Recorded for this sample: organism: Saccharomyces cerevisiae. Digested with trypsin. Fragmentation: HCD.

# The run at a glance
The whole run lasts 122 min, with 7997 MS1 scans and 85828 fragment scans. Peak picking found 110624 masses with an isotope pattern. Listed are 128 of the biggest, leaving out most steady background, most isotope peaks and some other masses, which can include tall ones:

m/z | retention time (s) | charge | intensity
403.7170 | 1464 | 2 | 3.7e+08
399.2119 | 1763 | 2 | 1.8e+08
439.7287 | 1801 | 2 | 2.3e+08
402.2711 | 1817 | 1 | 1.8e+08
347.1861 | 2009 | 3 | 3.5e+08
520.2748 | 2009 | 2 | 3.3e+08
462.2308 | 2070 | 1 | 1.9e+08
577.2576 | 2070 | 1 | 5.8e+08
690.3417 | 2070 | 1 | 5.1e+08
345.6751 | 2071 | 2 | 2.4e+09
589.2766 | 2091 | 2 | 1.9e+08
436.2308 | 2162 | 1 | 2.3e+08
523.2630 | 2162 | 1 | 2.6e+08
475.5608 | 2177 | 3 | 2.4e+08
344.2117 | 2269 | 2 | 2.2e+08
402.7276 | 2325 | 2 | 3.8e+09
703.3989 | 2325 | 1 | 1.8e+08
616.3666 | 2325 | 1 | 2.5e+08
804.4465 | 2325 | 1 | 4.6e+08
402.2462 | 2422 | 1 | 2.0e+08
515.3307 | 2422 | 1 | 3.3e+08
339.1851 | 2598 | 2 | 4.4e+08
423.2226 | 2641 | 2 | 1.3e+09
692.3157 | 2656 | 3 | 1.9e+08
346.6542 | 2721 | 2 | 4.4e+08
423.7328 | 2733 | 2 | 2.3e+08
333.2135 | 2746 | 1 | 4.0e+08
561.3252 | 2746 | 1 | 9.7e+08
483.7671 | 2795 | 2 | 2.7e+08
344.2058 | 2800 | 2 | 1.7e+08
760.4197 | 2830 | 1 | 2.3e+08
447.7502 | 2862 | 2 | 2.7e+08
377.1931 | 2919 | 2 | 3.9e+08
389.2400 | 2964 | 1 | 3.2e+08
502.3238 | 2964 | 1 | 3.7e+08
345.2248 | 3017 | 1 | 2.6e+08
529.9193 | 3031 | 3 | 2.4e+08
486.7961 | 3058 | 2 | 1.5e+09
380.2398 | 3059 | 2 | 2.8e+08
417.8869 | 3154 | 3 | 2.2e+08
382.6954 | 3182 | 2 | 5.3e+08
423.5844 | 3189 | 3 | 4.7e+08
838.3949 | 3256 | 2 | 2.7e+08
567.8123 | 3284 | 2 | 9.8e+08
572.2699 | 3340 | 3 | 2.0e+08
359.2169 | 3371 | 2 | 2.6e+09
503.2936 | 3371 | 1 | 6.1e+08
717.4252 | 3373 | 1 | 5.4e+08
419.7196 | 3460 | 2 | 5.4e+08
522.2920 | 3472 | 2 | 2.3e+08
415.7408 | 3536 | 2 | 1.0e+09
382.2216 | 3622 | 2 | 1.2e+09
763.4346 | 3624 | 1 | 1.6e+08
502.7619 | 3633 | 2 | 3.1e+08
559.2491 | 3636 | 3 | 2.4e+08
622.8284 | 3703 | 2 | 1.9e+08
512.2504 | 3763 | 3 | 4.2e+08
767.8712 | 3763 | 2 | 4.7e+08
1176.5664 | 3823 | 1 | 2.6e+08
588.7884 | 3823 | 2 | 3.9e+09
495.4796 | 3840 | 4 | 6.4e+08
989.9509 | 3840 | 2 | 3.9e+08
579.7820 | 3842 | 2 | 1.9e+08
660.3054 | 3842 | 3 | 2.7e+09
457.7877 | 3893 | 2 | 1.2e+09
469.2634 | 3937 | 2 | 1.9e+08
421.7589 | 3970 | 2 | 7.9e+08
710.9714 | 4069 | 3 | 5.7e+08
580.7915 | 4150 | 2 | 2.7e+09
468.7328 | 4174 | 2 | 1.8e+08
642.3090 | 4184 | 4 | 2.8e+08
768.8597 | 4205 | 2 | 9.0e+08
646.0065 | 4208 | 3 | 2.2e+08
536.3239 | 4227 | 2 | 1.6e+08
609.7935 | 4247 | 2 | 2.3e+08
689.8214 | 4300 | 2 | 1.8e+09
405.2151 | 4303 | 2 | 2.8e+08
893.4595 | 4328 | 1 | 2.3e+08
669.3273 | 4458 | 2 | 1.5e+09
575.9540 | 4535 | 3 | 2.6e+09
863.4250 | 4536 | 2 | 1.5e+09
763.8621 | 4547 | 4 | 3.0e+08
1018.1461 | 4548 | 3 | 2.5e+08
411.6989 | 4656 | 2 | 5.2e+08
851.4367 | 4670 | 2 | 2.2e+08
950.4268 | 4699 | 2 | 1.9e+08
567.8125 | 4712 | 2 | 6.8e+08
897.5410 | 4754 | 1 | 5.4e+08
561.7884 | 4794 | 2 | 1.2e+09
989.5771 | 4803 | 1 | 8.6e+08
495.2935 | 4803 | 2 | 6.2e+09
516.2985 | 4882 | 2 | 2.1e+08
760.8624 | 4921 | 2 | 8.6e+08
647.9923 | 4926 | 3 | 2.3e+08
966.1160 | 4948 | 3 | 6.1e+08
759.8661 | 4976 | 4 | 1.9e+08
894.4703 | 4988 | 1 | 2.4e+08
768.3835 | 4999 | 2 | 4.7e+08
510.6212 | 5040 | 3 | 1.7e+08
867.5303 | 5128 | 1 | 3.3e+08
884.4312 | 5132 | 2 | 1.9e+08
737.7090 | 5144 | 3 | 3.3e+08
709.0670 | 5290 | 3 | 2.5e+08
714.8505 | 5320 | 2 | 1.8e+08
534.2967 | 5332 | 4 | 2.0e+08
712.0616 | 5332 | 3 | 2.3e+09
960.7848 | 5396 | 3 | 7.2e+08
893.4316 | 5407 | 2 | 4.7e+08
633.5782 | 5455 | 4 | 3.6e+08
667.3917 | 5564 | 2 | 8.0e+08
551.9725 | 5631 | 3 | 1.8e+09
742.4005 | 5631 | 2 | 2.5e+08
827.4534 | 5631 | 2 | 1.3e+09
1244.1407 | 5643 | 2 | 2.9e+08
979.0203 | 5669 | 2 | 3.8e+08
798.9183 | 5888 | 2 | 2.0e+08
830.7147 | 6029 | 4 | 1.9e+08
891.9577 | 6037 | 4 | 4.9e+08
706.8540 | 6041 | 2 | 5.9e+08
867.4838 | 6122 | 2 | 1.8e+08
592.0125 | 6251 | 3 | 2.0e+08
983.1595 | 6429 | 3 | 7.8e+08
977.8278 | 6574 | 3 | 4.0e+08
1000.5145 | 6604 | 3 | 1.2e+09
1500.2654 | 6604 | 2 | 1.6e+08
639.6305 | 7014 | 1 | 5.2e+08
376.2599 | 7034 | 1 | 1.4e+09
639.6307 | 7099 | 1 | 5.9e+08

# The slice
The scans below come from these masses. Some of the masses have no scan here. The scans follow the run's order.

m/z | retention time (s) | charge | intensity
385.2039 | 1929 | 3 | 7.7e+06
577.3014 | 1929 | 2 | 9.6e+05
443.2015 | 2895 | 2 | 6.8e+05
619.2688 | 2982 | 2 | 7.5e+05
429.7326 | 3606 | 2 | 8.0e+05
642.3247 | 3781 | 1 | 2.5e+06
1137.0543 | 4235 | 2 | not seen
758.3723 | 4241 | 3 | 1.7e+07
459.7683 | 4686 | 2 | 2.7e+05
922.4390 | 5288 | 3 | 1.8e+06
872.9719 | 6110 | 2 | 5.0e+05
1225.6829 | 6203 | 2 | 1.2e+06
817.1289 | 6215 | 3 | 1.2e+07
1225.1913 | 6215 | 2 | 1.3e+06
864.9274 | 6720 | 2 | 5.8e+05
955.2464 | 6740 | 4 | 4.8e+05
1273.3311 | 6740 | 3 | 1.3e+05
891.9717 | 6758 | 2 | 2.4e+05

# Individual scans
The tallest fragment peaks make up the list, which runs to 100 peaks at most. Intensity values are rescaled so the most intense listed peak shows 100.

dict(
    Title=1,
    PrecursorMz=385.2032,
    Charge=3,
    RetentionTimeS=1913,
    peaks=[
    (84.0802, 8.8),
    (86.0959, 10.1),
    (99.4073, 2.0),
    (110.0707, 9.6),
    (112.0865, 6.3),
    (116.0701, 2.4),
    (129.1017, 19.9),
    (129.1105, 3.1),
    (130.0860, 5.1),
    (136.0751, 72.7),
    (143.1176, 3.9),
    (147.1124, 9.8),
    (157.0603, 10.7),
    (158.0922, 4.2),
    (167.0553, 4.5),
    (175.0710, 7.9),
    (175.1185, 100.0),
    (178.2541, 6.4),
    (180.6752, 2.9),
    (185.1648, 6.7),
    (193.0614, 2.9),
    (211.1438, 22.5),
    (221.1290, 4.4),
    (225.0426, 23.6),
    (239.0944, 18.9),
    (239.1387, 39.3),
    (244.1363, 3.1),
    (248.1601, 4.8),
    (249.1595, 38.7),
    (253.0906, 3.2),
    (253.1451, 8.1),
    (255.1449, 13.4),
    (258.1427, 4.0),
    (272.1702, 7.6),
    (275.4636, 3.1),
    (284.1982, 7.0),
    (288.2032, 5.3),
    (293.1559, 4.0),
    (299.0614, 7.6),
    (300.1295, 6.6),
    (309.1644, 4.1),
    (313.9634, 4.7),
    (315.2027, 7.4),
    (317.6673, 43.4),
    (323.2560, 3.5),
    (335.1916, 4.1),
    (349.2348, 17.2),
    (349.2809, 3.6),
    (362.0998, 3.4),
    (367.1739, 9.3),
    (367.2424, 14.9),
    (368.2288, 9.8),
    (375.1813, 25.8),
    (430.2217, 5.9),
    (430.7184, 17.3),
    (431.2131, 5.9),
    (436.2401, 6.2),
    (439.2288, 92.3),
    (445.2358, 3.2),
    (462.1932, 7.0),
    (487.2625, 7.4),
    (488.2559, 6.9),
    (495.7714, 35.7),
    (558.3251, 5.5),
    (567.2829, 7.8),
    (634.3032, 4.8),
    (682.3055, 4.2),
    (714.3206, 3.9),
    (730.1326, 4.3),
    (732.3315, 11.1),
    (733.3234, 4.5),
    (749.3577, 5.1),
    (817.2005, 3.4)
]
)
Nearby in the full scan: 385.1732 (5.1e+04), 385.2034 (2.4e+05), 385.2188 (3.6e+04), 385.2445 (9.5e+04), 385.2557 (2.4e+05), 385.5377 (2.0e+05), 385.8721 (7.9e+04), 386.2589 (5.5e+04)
Rank 1: YIKDESSRR
Probability: 99%
Peak assignments: 175.1185 (y1), 253.1451 (y4^2), 317.6673 (y5^2), 749.3577 (y6), 375.1813 (y6^2), 439.2288 (y7^2), 293.1559 (y7^3), 495.7714 (y8^2), 158.0922 (y1-NH3), 488.2559 (y4-NH3), 732.3315 (y6-NH3), 430.2217 (y7-H2O^2), 430.7184 (y7-NH3^2), 487.2625 (y8-NH3^2), 249.1595 (a2), 157.0603 (internal-SS-H2O), 175.0710 (internal-SS), 84.0802 (immonium K-NH3), 86.0959 (immonium L/I), 112.0865 (immonium R-NH3), 136.0751 (immonium Y)

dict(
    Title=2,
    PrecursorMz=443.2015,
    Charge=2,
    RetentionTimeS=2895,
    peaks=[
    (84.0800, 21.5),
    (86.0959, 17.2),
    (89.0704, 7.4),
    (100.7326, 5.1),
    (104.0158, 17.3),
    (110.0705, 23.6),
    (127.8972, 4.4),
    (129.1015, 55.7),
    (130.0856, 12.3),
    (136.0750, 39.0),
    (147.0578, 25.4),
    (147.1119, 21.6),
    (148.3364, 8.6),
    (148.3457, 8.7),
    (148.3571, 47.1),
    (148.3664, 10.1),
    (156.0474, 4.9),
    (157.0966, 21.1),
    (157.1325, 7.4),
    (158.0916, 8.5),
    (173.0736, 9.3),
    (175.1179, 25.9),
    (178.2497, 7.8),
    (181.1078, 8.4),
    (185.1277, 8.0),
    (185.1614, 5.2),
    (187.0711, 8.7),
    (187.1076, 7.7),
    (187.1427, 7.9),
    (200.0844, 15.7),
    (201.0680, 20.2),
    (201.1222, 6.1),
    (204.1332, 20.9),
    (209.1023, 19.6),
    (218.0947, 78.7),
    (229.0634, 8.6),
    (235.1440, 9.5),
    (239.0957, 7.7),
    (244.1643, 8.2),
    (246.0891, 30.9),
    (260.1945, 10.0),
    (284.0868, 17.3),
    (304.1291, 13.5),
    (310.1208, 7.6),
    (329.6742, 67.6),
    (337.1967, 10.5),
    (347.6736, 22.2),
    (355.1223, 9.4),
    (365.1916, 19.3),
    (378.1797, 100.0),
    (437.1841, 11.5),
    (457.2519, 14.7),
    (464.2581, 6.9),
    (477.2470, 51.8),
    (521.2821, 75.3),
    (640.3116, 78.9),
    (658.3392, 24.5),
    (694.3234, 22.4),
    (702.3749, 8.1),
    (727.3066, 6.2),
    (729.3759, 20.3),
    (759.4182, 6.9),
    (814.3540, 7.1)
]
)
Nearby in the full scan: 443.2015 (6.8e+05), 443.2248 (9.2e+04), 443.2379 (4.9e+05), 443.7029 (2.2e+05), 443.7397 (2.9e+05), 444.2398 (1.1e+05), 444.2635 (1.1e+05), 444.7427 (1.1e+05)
Rank 1: AC[+71.0371]YVC[+71.0371]GK
Probability: 90%
Peak assignments: 147.1119 (y1), 204.1332 (y2), 378.1797 (y3), 477.2470 (y4), 640.3116 (y5), 814.3540 (y6), 246.0891 (b2), 129.1015 (y1-H2O), 130.0856 (y1-NH3), 187.1076 (y2-NH3), 218.0947 (a2), 437.1841 (internal-C[+71.0371]YV), 84.0800 (immonium K-NH3), 136.0750 (immonium Y)

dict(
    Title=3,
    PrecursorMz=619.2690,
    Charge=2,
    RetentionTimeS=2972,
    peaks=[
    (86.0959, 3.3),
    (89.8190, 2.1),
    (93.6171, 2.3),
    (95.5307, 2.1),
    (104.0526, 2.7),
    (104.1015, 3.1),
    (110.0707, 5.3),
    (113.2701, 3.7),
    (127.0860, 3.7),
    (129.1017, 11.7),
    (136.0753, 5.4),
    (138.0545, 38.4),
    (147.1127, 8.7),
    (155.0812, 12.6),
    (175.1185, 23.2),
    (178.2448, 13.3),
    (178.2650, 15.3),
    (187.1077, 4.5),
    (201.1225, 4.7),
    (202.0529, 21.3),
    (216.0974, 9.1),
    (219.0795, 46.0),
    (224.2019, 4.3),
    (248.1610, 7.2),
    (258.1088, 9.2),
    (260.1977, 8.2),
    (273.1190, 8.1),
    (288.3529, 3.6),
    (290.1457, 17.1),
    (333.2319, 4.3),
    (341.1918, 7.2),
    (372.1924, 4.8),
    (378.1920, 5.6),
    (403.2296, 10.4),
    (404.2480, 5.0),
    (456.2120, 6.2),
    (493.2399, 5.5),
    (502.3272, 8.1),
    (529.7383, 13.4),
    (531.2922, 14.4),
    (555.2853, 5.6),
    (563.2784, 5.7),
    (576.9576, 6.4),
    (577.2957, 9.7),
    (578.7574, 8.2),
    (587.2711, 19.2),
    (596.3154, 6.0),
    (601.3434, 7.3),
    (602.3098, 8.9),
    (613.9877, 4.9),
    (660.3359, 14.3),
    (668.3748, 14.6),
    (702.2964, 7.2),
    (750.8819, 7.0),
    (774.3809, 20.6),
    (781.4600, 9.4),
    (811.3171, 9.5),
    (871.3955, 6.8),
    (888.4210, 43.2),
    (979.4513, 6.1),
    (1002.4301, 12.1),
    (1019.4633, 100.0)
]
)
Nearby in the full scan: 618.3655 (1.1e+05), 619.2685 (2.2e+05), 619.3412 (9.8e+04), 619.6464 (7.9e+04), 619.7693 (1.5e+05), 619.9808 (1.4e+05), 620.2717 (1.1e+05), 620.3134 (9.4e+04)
Rank 1: AM(+15.99)MNNEQIDR
Probability: 99%
Peak assignments: 175.1185 (y1), 290.1457 (y2), 403.2296 (y3), 531.2922 (y4), 660.3359 (y5), 774.3809 (y6), 888.4210 (y7), 1019.4633 (y8), 219.0795 (b2), 273.1190 (y2-NH3), 871.3955 (y7-NH3), 1002.4301 (y8-NH3), 155.0812 (b2-CH4SO), 587.2711 (precursor-CH4SO^2), 258.1088 (internal-EQ), 86.0959 (immonium L/I), 104.0526 (immonium M)

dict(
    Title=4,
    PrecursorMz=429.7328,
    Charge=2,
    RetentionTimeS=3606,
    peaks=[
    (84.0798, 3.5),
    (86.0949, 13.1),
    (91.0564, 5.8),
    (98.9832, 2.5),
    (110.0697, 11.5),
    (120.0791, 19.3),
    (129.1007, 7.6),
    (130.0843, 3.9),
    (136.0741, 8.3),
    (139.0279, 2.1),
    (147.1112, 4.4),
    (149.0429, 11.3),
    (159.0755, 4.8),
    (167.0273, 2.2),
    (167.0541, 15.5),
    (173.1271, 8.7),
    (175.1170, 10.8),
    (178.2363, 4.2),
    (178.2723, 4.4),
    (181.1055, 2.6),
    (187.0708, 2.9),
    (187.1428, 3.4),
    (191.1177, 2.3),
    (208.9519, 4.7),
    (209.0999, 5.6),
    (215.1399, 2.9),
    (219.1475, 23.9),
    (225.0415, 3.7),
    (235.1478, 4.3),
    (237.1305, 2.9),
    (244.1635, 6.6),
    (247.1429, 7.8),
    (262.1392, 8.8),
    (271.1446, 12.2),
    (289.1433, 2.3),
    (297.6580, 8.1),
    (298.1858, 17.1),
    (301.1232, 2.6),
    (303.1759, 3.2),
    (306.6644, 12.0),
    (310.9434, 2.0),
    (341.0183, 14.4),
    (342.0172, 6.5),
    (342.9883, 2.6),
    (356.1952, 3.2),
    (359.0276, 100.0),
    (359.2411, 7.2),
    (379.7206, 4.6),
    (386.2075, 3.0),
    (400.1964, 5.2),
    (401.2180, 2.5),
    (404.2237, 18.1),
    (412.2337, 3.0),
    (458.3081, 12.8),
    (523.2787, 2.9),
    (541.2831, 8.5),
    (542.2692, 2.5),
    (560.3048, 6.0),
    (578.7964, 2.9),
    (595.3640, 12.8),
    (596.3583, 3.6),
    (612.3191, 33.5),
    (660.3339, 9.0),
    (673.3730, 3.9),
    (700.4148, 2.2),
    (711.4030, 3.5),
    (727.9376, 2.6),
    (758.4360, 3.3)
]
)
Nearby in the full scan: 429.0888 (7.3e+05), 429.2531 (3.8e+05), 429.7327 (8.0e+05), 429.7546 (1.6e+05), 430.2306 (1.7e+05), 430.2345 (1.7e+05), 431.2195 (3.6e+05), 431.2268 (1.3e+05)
Rank 1: FVAHTAGR
Probability: 99%
Peak assignments: 175.1170 (y1), 303.1759 (y3), 404.2237 (y4), 541.2831 (y5), 271.1446 (y5^2), 612.3191 (y6), 306.6644 (y6^2), 356.1952 (y7^2), 247.1429 (b2), 386.2075 (y4-H2O), 523.2787 (y5-H2O), 262.1392 (y5-H2O^2), 297.6580 (y6-H2O^2), 219.1475 (a2), 110.0697 (immonium H), 120.0791 (immonium F)

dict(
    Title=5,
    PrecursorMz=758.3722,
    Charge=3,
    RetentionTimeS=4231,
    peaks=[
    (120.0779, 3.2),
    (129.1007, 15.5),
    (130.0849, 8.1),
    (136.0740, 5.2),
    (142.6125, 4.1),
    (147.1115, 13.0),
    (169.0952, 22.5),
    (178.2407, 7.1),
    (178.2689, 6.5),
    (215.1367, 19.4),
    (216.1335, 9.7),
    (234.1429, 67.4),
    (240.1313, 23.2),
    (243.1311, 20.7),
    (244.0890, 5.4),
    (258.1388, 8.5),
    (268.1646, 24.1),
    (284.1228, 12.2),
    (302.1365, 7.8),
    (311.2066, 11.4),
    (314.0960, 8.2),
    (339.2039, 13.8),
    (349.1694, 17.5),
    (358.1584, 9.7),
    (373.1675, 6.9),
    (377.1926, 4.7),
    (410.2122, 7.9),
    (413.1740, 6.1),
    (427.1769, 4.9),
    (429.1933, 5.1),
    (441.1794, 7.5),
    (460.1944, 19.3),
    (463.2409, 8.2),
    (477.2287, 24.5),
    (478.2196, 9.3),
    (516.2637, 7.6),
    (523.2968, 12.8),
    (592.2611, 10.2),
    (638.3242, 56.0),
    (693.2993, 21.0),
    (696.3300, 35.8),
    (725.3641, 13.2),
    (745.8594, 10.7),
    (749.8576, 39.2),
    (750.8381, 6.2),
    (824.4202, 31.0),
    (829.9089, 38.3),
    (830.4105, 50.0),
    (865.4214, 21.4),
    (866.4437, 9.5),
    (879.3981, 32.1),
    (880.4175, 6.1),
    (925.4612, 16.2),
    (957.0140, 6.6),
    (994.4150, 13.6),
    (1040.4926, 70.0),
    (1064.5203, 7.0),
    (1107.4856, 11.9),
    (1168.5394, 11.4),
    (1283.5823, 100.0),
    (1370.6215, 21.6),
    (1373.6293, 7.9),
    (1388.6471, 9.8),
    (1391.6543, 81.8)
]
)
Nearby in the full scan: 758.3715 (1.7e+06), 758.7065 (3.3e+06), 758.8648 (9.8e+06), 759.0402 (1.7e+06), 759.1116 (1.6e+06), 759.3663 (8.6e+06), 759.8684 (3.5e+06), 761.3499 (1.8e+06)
Rank 1: LEDSVAPAVPTETIKEDSDEK
Probability: 90%
Peak assignments: 147.1115 (y1), 478.2196 (y4), 1064.5203 (y9), 1391.6543 (y12), 696.3300 (y12^2), 745.8594 (y13^2), 829.9089 (y15^2), 865.4214 (y16^2), 243.1311 (b2), 358.1584 (b3), 129.1007 (y1-H2O), 130.0849 (y1-NH3), 373.1675 (y3-H2O), 1373.6293 (y12-H2O), 427.1769 (b4-H2O), 215.1367 (a2), 240.1313 (internal-APA), 268.1646 (internal-VAP), 339.2039 (internal-VAPA), 429.1933 (internal-PTET), 830.4105 (y15^2 13C)

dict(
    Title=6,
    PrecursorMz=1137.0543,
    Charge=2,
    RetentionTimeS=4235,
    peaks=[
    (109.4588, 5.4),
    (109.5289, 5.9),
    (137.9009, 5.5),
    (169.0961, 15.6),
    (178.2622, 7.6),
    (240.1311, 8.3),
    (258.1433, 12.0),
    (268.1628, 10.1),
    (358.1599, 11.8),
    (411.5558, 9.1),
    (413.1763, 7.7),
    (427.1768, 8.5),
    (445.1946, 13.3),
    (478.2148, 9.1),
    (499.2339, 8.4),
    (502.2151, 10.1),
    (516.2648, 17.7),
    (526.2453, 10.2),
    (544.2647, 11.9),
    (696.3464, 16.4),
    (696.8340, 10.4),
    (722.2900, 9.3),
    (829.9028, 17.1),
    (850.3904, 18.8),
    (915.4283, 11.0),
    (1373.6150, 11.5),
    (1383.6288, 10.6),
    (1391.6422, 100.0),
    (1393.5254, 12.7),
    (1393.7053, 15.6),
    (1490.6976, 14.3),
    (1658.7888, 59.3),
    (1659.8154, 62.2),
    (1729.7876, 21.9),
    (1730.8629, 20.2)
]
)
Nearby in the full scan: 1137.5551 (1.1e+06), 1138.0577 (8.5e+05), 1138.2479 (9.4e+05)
Same neutral mass as scan 5, at another charge and at about the same time. Recurring here: that scan's b3, y4, y12 and y15^2.
Rank 1: LEDSVAPAVPTETIKEDSDEK
Probability: 90%
Peak assignments: 478.2148 (y4), 722.2900 (y6), 850.3904 (y7), 1391.6422 (y12), 1490.6976 (y13), 1658.7888 (y15), 829.9028 (y15^2), 358.1599 (b3), 445.1946 (b4), 544.2647 (b5), 258.1433 (y2-H2O), 427.1768 (b4-H2O), 526.2453 (b5-H2O), 516.2648 (a5), 169.0961 (internal-AP), 268.1628 (internal-VAP)

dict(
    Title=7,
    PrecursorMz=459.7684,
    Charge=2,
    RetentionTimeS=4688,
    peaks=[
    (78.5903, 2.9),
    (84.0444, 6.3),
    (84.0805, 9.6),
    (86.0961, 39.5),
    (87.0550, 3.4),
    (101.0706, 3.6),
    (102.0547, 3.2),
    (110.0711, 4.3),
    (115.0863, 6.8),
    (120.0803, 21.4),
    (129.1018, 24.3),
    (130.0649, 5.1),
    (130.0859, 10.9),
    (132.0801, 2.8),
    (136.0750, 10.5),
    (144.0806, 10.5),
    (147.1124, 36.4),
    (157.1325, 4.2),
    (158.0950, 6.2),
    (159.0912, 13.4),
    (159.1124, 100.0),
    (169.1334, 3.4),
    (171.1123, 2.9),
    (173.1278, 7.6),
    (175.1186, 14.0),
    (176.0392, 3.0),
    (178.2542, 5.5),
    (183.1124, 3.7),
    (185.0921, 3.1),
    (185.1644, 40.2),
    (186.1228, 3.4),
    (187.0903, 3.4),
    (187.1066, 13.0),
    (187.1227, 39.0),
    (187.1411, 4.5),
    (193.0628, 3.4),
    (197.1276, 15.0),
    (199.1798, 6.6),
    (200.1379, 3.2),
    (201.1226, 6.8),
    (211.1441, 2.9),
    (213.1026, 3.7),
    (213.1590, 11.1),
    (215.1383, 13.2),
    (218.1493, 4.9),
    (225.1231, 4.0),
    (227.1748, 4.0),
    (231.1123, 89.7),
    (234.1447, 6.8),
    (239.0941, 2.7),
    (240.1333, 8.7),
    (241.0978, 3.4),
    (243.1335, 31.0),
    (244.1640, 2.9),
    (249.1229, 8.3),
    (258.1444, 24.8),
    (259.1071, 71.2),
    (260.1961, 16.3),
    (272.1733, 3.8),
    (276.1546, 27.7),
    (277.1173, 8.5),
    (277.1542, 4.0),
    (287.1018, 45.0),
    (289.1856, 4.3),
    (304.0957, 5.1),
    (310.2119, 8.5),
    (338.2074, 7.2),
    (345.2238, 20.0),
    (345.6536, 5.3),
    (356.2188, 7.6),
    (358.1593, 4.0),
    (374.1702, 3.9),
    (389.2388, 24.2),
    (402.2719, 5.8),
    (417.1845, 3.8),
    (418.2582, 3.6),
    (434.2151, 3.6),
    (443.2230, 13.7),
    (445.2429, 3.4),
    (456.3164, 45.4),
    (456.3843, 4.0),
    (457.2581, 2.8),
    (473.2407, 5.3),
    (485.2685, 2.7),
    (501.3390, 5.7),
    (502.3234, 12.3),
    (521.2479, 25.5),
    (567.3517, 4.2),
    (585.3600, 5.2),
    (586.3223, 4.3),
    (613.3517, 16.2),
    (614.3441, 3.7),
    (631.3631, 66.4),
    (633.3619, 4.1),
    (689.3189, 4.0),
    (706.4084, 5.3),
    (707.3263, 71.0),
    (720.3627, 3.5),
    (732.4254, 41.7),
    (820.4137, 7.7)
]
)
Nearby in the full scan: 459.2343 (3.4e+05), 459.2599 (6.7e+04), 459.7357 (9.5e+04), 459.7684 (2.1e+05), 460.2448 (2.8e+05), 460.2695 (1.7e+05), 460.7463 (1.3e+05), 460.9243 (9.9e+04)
Rank 1: SVFEPVIK
Probability: 70%
Peak assignments: 147.1124 (y1), 260.1961 (y2), 456.3164 (y4), 585.3600 (y5), 732.4254 (y6), 187.1066 (b2), 129.1018 (y1-H2O), 130.0859 (y1-NH3), 567.3517 (y5-H2O), 159.1124 (a2), 310.2119 (internal-PVI), 374.1702 (internal-FEP), 473.2407 (internal-VFEP), 84.0444 (immonium E-H2O), 84.0805 (immonium K-NH3), 86.0961 (immonium L/I), 102.0547 (immonium E), 120.0803 (immonium F)

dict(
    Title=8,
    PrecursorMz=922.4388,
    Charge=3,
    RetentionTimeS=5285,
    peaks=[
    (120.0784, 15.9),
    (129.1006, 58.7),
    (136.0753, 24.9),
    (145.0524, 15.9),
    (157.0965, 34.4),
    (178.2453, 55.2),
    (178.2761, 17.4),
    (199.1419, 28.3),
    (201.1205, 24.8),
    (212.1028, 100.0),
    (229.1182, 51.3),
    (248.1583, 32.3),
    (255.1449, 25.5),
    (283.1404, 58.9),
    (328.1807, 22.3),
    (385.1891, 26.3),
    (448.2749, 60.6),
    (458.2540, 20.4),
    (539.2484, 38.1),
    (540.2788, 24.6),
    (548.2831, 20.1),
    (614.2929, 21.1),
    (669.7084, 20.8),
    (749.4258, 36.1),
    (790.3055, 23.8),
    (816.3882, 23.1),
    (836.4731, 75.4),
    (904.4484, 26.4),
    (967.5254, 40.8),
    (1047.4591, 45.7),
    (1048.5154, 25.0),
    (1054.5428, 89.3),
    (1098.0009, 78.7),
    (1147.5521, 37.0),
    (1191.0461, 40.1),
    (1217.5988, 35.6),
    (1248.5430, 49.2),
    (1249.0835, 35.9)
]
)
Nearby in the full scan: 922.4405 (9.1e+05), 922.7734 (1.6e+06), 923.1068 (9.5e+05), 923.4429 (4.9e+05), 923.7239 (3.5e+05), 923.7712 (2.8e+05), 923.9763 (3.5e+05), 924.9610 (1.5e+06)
Rank 1: GVLDSVTDQDSKDSTYSMSSTLSLTK
Probability: 90%
Peak assignments: 248.1583 (y2), 448.2749 (y4), 749.4258 (y7), 836.4731 (y8), 967.5254 (y9), 1054.5428 (y10), 1217.5988 (y11), 1098.0009 (y20^2), 1147.5521 (y21^2), 1191.0461 (y22^2), 157.0965 (b2), 816.3882 (y15-NH3^2), 614.2929 (b12-H2O^2), 129.1006 (a2), 201.1205 (internal-VT), 229.1182 (internal-LD), 136.0753 (immonium Y)

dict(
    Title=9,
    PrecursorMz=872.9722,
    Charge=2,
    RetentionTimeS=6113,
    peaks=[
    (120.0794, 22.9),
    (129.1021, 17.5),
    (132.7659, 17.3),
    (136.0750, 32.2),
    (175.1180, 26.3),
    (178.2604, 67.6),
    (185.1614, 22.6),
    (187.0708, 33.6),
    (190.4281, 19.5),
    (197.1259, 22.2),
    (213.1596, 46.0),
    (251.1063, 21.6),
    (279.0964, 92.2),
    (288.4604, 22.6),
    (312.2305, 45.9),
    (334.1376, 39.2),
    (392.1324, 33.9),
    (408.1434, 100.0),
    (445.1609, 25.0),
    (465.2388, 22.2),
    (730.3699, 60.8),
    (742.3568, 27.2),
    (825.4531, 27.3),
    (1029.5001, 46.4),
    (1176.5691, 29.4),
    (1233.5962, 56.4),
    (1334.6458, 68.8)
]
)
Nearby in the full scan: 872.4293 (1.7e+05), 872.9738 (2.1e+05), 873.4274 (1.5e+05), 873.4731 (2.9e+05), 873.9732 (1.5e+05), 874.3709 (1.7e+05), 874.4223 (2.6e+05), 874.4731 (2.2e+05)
Rank 1: VIVVTGFAEVGPWGSAR
Probability: 99%
Peak assignments: 175.1180 (y1), 730.3699 (y7), 1029.5001 (y10), 1176.5691 (y11), 1233.5962 (y12), 1334.6458 (y13), 213.1596 (b2), 312.2305 (b3), 185.1614 (a2), 120.0794 (immonium F)

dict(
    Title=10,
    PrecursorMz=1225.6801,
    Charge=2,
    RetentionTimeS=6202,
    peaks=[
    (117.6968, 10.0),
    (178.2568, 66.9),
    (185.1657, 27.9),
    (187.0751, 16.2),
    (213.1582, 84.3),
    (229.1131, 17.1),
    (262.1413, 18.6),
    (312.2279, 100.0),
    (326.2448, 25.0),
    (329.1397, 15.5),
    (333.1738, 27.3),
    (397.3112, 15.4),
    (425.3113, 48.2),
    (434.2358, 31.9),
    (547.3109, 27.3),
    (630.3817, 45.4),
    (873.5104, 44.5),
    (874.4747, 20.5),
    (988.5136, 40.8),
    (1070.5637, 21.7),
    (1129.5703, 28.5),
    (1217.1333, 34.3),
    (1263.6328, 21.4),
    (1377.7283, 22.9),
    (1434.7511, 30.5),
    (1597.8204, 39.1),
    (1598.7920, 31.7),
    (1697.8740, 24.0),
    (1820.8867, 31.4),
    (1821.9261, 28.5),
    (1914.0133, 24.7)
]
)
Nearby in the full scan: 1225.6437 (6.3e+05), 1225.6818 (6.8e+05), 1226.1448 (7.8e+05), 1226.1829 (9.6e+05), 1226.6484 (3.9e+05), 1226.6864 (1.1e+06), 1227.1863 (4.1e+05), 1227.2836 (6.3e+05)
Rank 1: VIVILTDVYGNKFN(+0.98)NVLLTADK
Probability: 80%
Next best: VIVILTDVYGNKFNN(+0.98)VLLTADK - 15%
The site of the modification is ambiguous.
Peak assignments for the leading candidate: 262.1413 (y2), 333.1738 (y3), 547.3109 (y5), 873.5104 (y8), 988.5136 (y9), 1377.7283 (y12), 1434.7511 (y13), 1597.8204 (y14), 213.1582 (b2), 312.2279 (b3), 425.3113 (b4), 185.1657 (a2), 326.2448 (internal-IVI)

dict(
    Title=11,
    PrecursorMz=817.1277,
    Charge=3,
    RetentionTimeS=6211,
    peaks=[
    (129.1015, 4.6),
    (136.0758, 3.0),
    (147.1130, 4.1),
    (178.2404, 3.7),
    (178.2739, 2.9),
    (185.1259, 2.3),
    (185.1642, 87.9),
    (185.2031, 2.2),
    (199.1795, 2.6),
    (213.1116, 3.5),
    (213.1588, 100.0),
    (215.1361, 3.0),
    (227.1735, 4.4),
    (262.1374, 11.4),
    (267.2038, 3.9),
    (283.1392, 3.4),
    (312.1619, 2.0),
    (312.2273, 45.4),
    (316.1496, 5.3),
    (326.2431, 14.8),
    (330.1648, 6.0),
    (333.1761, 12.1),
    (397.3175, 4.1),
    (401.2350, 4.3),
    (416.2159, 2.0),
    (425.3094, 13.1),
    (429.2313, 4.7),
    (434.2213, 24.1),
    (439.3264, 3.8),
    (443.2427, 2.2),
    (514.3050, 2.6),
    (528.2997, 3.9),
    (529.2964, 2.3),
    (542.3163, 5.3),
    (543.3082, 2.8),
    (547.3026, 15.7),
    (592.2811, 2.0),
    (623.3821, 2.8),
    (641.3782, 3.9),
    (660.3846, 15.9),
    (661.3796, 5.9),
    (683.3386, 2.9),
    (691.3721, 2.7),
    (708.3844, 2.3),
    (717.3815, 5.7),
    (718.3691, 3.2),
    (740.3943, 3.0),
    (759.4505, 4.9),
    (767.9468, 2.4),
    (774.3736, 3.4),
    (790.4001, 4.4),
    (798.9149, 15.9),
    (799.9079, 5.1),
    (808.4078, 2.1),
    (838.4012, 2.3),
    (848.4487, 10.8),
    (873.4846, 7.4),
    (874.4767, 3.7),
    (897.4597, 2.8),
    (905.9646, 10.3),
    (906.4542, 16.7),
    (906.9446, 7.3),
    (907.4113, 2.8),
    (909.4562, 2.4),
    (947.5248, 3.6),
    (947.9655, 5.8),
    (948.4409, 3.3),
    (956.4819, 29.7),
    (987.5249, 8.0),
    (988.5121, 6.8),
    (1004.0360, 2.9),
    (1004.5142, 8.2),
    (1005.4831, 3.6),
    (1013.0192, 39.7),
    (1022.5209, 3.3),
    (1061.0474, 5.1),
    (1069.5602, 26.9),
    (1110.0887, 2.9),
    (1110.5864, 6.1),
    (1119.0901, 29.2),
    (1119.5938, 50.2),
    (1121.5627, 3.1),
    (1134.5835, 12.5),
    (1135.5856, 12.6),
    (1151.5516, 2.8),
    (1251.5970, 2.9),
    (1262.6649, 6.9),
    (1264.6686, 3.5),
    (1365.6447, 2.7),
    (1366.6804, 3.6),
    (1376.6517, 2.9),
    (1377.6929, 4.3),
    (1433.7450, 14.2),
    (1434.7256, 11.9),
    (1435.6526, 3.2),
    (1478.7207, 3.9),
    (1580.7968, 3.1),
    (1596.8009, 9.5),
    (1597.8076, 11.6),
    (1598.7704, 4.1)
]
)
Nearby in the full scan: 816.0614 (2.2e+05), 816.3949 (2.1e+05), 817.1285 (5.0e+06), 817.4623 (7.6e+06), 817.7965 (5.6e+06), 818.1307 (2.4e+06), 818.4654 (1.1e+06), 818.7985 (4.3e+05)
Rank 1: VIVILTDVYGNKFNNVLLTADK
Probability: 99%
Peak assignments: 147.1130 (y1), 262.1374 (y2), 333.1761 (y3), 434.2213 (y4), 547.3026 (y5), 660.3846 (y6), 759.4505 (y7), 873.4846 (y8), 987.5249 (y9), 1134.5835 (y10), 1433.7450 (y13), 717.3815 (y13^2), 1596.8009 (y14), 798.9149 (y14^2), 848.4487 (y15^2), 905.9646 (y16^2), 956.4819 (y17^2), 1013.0192 (y18^2), 1069.5602 (y19^2), 1119.0901 (y20^2), 213.1588 (b2), 312.2273 (b3), 425.3094 (b4), 129.1015 (y1-H2O), 316.1496 (y3-NH3), 416.2159 (y4-H2O), 529.2964 (y5-H2O), 708.3844 (y13-H2O^2), 790.4001 (y14-NH3^2), 897.4597 (y16-NH3^2), 947.9655 (y17-NH3^2), 1004.0360 (y18-H2O^2), 1004.5142 (y18-NH3^2), 1061.0474 (y19-NH3^2), 1110.0887 (y20-H2O^2), 1110.5864 (y20-NH3^2), 185.1642 (a2), 199.1795 (internal-IL-CO), 215.1361 (internal-LT), 227.1735 (internal-IL), 326.2431 (internal-IVI), 330.1648 (internal-LTD), 429.2313 (internal-LTDV), 439.3264 (internal-IVIL), 443.2427 (internal-ILTD), 136.0758 (immonium Y), 1119.5938 (y20^2 13C), 1135.5856 (y10 13C), 1597.8076 (y14 13C)

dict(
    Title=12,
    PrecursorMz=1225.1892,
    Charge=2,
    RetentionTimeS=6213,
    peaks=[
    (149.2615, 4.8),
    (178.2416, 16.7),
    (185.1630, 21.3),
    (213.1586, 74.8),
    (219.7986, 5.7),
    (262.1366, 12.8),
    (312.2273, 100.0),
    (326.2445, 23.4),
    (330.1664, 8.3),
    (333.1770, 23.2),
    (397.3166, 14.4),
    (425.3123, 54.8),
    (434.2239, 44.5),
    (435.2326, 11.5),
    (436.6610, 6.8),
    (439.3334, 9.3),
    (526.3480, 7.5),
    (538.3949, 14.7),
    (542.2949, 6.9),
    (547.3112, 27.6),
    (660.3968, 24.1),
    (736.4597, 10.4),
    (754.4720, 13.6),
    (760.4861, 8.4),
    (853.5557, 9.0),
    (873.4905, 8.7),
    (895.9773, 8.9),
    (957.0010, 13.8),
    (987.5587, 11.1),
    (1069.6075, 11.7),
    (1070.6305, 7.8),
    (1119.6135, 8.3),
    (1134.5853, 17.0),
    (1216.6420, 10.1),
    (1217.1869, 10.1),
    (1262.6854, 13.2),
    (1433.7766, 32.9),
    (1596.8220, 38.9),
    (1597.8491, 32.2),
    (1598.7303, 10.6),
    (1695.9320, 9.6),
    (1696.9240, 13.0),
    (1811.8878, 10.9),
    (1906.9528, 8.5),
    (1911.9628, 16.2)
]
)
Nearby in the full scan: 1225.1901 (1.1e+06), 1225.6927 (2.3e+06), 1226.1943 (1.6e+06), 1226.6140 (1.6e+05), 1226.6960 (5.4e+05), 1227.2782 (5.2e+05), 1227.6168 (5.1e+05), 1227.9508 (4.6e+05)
Same neutral mass as scan 11, at another charge and at about the same time. The peaks in common include scan 11's y2, y3, y4, y5, y6, y8, y13 and y14.
Rank 1: VIVILTDVYGNKFNNVLLTADK
Probability: 99%
Peak assignments: 262.1366 (y2), 333.1770 (y3), 434.2239 (y4), 547.3112 (y5), 660.3968 (y6), 873.4905 (y8), 987.5587 (y9), 1262.6854 (y11), 1433.7766 (y13), 1596.8220 (y14), 1695.9320 (y15), 1911.9628 (y17), 213.1586 (b2), 312.2273 (b3), 425.3123 (b4), 538.3949 (b5), 754.4720 (b7), 853.5557 (b8), 736.4597 (b7-H2O), 185.1630 (a2), 397.3166 (a4), 326.2445 (internal-IVI), 330.1664 (internal-LTD), 1696.9240 (y15 13C)

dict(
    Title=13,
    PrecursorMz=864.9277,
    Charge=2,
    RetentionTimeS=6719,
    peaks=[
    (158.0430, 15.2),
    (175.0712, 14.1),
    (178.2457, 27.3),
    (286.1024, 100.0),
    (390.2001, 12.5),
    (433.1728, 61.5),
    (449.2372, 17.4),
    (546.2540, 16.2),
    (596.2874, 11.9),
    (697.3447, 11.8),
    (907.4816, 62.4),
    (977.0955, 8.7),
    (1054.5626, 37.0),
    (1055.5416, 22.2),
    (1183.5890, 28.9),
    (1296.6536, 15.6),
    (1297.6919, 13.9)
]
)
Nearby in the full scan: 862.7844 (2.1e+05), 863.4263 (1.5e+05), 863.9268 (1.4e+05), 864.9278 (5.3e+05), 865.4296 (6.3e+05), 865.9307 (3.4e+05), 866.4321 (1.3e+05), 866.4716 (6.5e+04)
Rank 1: unassigned

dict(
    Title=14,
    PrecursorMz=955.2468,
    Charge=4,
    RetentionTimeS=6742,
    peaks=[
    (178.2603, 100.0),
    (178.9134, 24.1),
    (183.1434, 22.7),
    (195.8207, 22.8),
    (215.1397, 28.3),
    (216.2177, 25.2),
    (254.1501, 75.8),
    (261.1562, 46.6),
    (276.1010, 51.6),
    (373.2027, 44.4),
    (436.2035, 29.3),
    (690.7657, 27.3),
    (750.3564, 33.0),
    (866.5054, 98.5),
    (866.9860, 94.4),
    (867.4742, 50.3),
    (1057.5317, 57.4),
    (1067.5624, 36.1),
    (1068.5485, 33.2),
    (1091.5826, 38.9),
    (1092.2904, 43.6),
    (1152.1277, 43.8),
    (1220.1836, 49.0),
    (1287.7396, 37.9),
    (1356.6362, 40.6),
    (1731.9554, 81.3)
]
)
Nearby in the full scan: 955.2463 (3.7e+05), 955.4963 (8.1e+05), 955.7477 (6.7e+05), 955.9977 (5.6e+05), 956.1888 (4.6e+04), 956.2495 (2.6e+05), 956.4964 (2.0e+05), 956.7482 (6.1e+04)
Rank 1: ASLTC[+71.0371]TSTTEAEIHAVSEAIPLLNNLSHLVQELNK
Probability: 60%
Peak assignments: 261.1562 (y2), 1731.9554 (y15), 866.5054 (y15^2), 1220.1836 (y22^2), 373.2027 (b4), 254.1501 (b3-H2O)

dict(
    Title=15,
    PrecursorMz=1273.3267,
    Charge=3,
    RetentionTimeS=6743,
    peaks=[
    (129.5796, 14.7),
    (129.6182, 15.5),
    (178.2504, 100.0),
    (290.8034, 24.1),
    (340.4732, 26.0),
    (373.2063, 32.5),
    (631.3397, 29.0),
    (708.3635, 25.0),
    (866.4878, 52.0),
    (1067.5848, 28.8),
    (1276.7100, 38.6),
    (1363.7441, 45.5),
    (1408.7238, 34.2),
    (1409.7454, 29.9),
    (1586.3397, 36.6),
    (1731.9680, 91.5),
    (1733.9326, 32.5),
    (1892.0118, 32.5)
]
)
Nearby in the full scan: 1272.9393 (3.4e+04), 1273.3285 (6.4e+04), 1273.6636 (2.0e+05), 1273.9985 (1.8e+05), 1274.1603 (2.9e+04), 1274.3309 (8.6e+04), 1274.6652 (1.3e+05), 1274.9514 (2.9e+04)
Rank 1: ASLTC[+71.0371]TSTTEAEIHAVSEAIPLLNNLSHLVQELNK
Probability: 60%
Peak assignments: 631.3397 (y5), 1067.5848 (y9), 1731.9680 (y15), 866.4878 (y15^2), 1276.7100 (y23^2), 373.2063 (b4)

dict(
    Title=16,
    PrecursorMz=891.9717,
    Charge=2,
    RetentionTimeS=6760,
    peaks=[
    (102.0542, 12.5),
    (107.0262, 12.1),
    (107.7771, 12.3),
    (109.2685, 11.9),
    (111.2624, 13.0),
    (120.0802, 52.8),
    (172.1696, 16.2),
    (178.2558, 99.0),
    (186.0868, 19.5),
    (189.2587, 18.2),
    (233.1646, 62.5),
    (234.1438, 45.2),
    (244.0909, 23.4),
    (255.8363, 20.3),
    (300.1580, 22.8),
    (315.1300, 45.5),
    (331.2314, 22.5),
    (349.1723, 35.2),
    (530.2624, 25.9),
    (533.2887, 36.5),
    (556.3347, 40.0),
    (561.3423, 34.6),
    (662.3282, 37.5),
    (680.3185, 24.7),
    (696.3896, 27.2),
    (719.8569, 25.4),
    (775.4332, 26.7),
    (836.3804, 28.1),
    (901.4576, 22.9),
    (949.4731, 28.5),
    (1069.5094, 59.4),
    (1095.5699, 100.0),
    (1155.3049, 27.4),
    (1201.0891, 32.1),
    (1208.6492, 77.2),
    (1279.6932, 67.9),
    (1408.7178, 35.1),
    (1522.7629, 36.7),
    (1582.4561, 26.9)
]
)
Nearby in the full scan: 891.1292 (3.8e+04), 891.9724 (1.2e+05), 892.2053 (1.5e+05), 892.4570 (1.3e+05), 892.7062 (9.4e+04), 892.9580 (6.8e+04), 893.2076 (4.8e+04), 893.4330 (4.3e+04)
Rank 1: IFNEAIDYLMELAIK
Probability: 90%
Peak assignments: 331.2314 (y3), 1095.5699 (y9), 1208.6492 (y10), 1279.6932 (y11), 1408.7178 (y12), 1522.7629 (y13), 556.3347 (y5-NH3), 233.1646 (a2), 315.1300 (internal-NEA), 102.0542 (immonium E), 120.0802 (immonium F)

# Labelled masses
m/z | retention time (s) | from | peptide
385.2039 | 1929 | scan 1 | YIKDESSRR
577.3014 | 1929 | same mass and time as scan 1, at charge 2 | YIKDESSRR
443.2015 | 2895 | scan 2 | AC[+71.0371]YVC[+71.0371]GK
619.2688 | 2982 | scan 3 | AM(+15.99)MNNEQIDR
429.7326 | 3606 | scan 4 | FVAHTAGR
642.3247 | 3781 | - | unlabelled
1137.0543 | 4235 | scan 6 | LEDSVAPAVPTETIKEDSDEK
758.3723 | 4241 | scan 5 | LEDSVAPAVPTETIKEDSDEK
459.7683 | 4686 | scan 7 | SVFEPVIK (uncertain)
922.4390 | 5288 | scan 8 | GVLDSVTDQDSKDSTYSMSSTLSLTK
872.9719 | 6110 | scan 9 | VIVVTGFAEVGPWGSAR
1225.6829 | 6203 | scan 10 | VIVILTDVYGNKFN(+0.98)NVLLTADK (site uncertain)
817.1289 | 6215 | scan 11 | VIVILTDVYGNKFNNVLLTADK
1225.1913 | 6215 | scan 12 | VIVILTDVYGNKFNNVLLTADK
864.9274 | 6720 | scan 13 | unlabelled
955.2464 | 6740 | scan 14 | ASLTC[+71.0371]TSTTEAEIHAVSEAIPLLNNLSHLVQELNK (uncertain)
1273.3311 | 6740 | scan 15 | ASLTC[+71.0371]TSTTEAEIHAVSEAIPLLNNLSHLVQELNK (uncertain)
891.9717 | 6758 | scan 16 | IFNEAIDYLMELAIK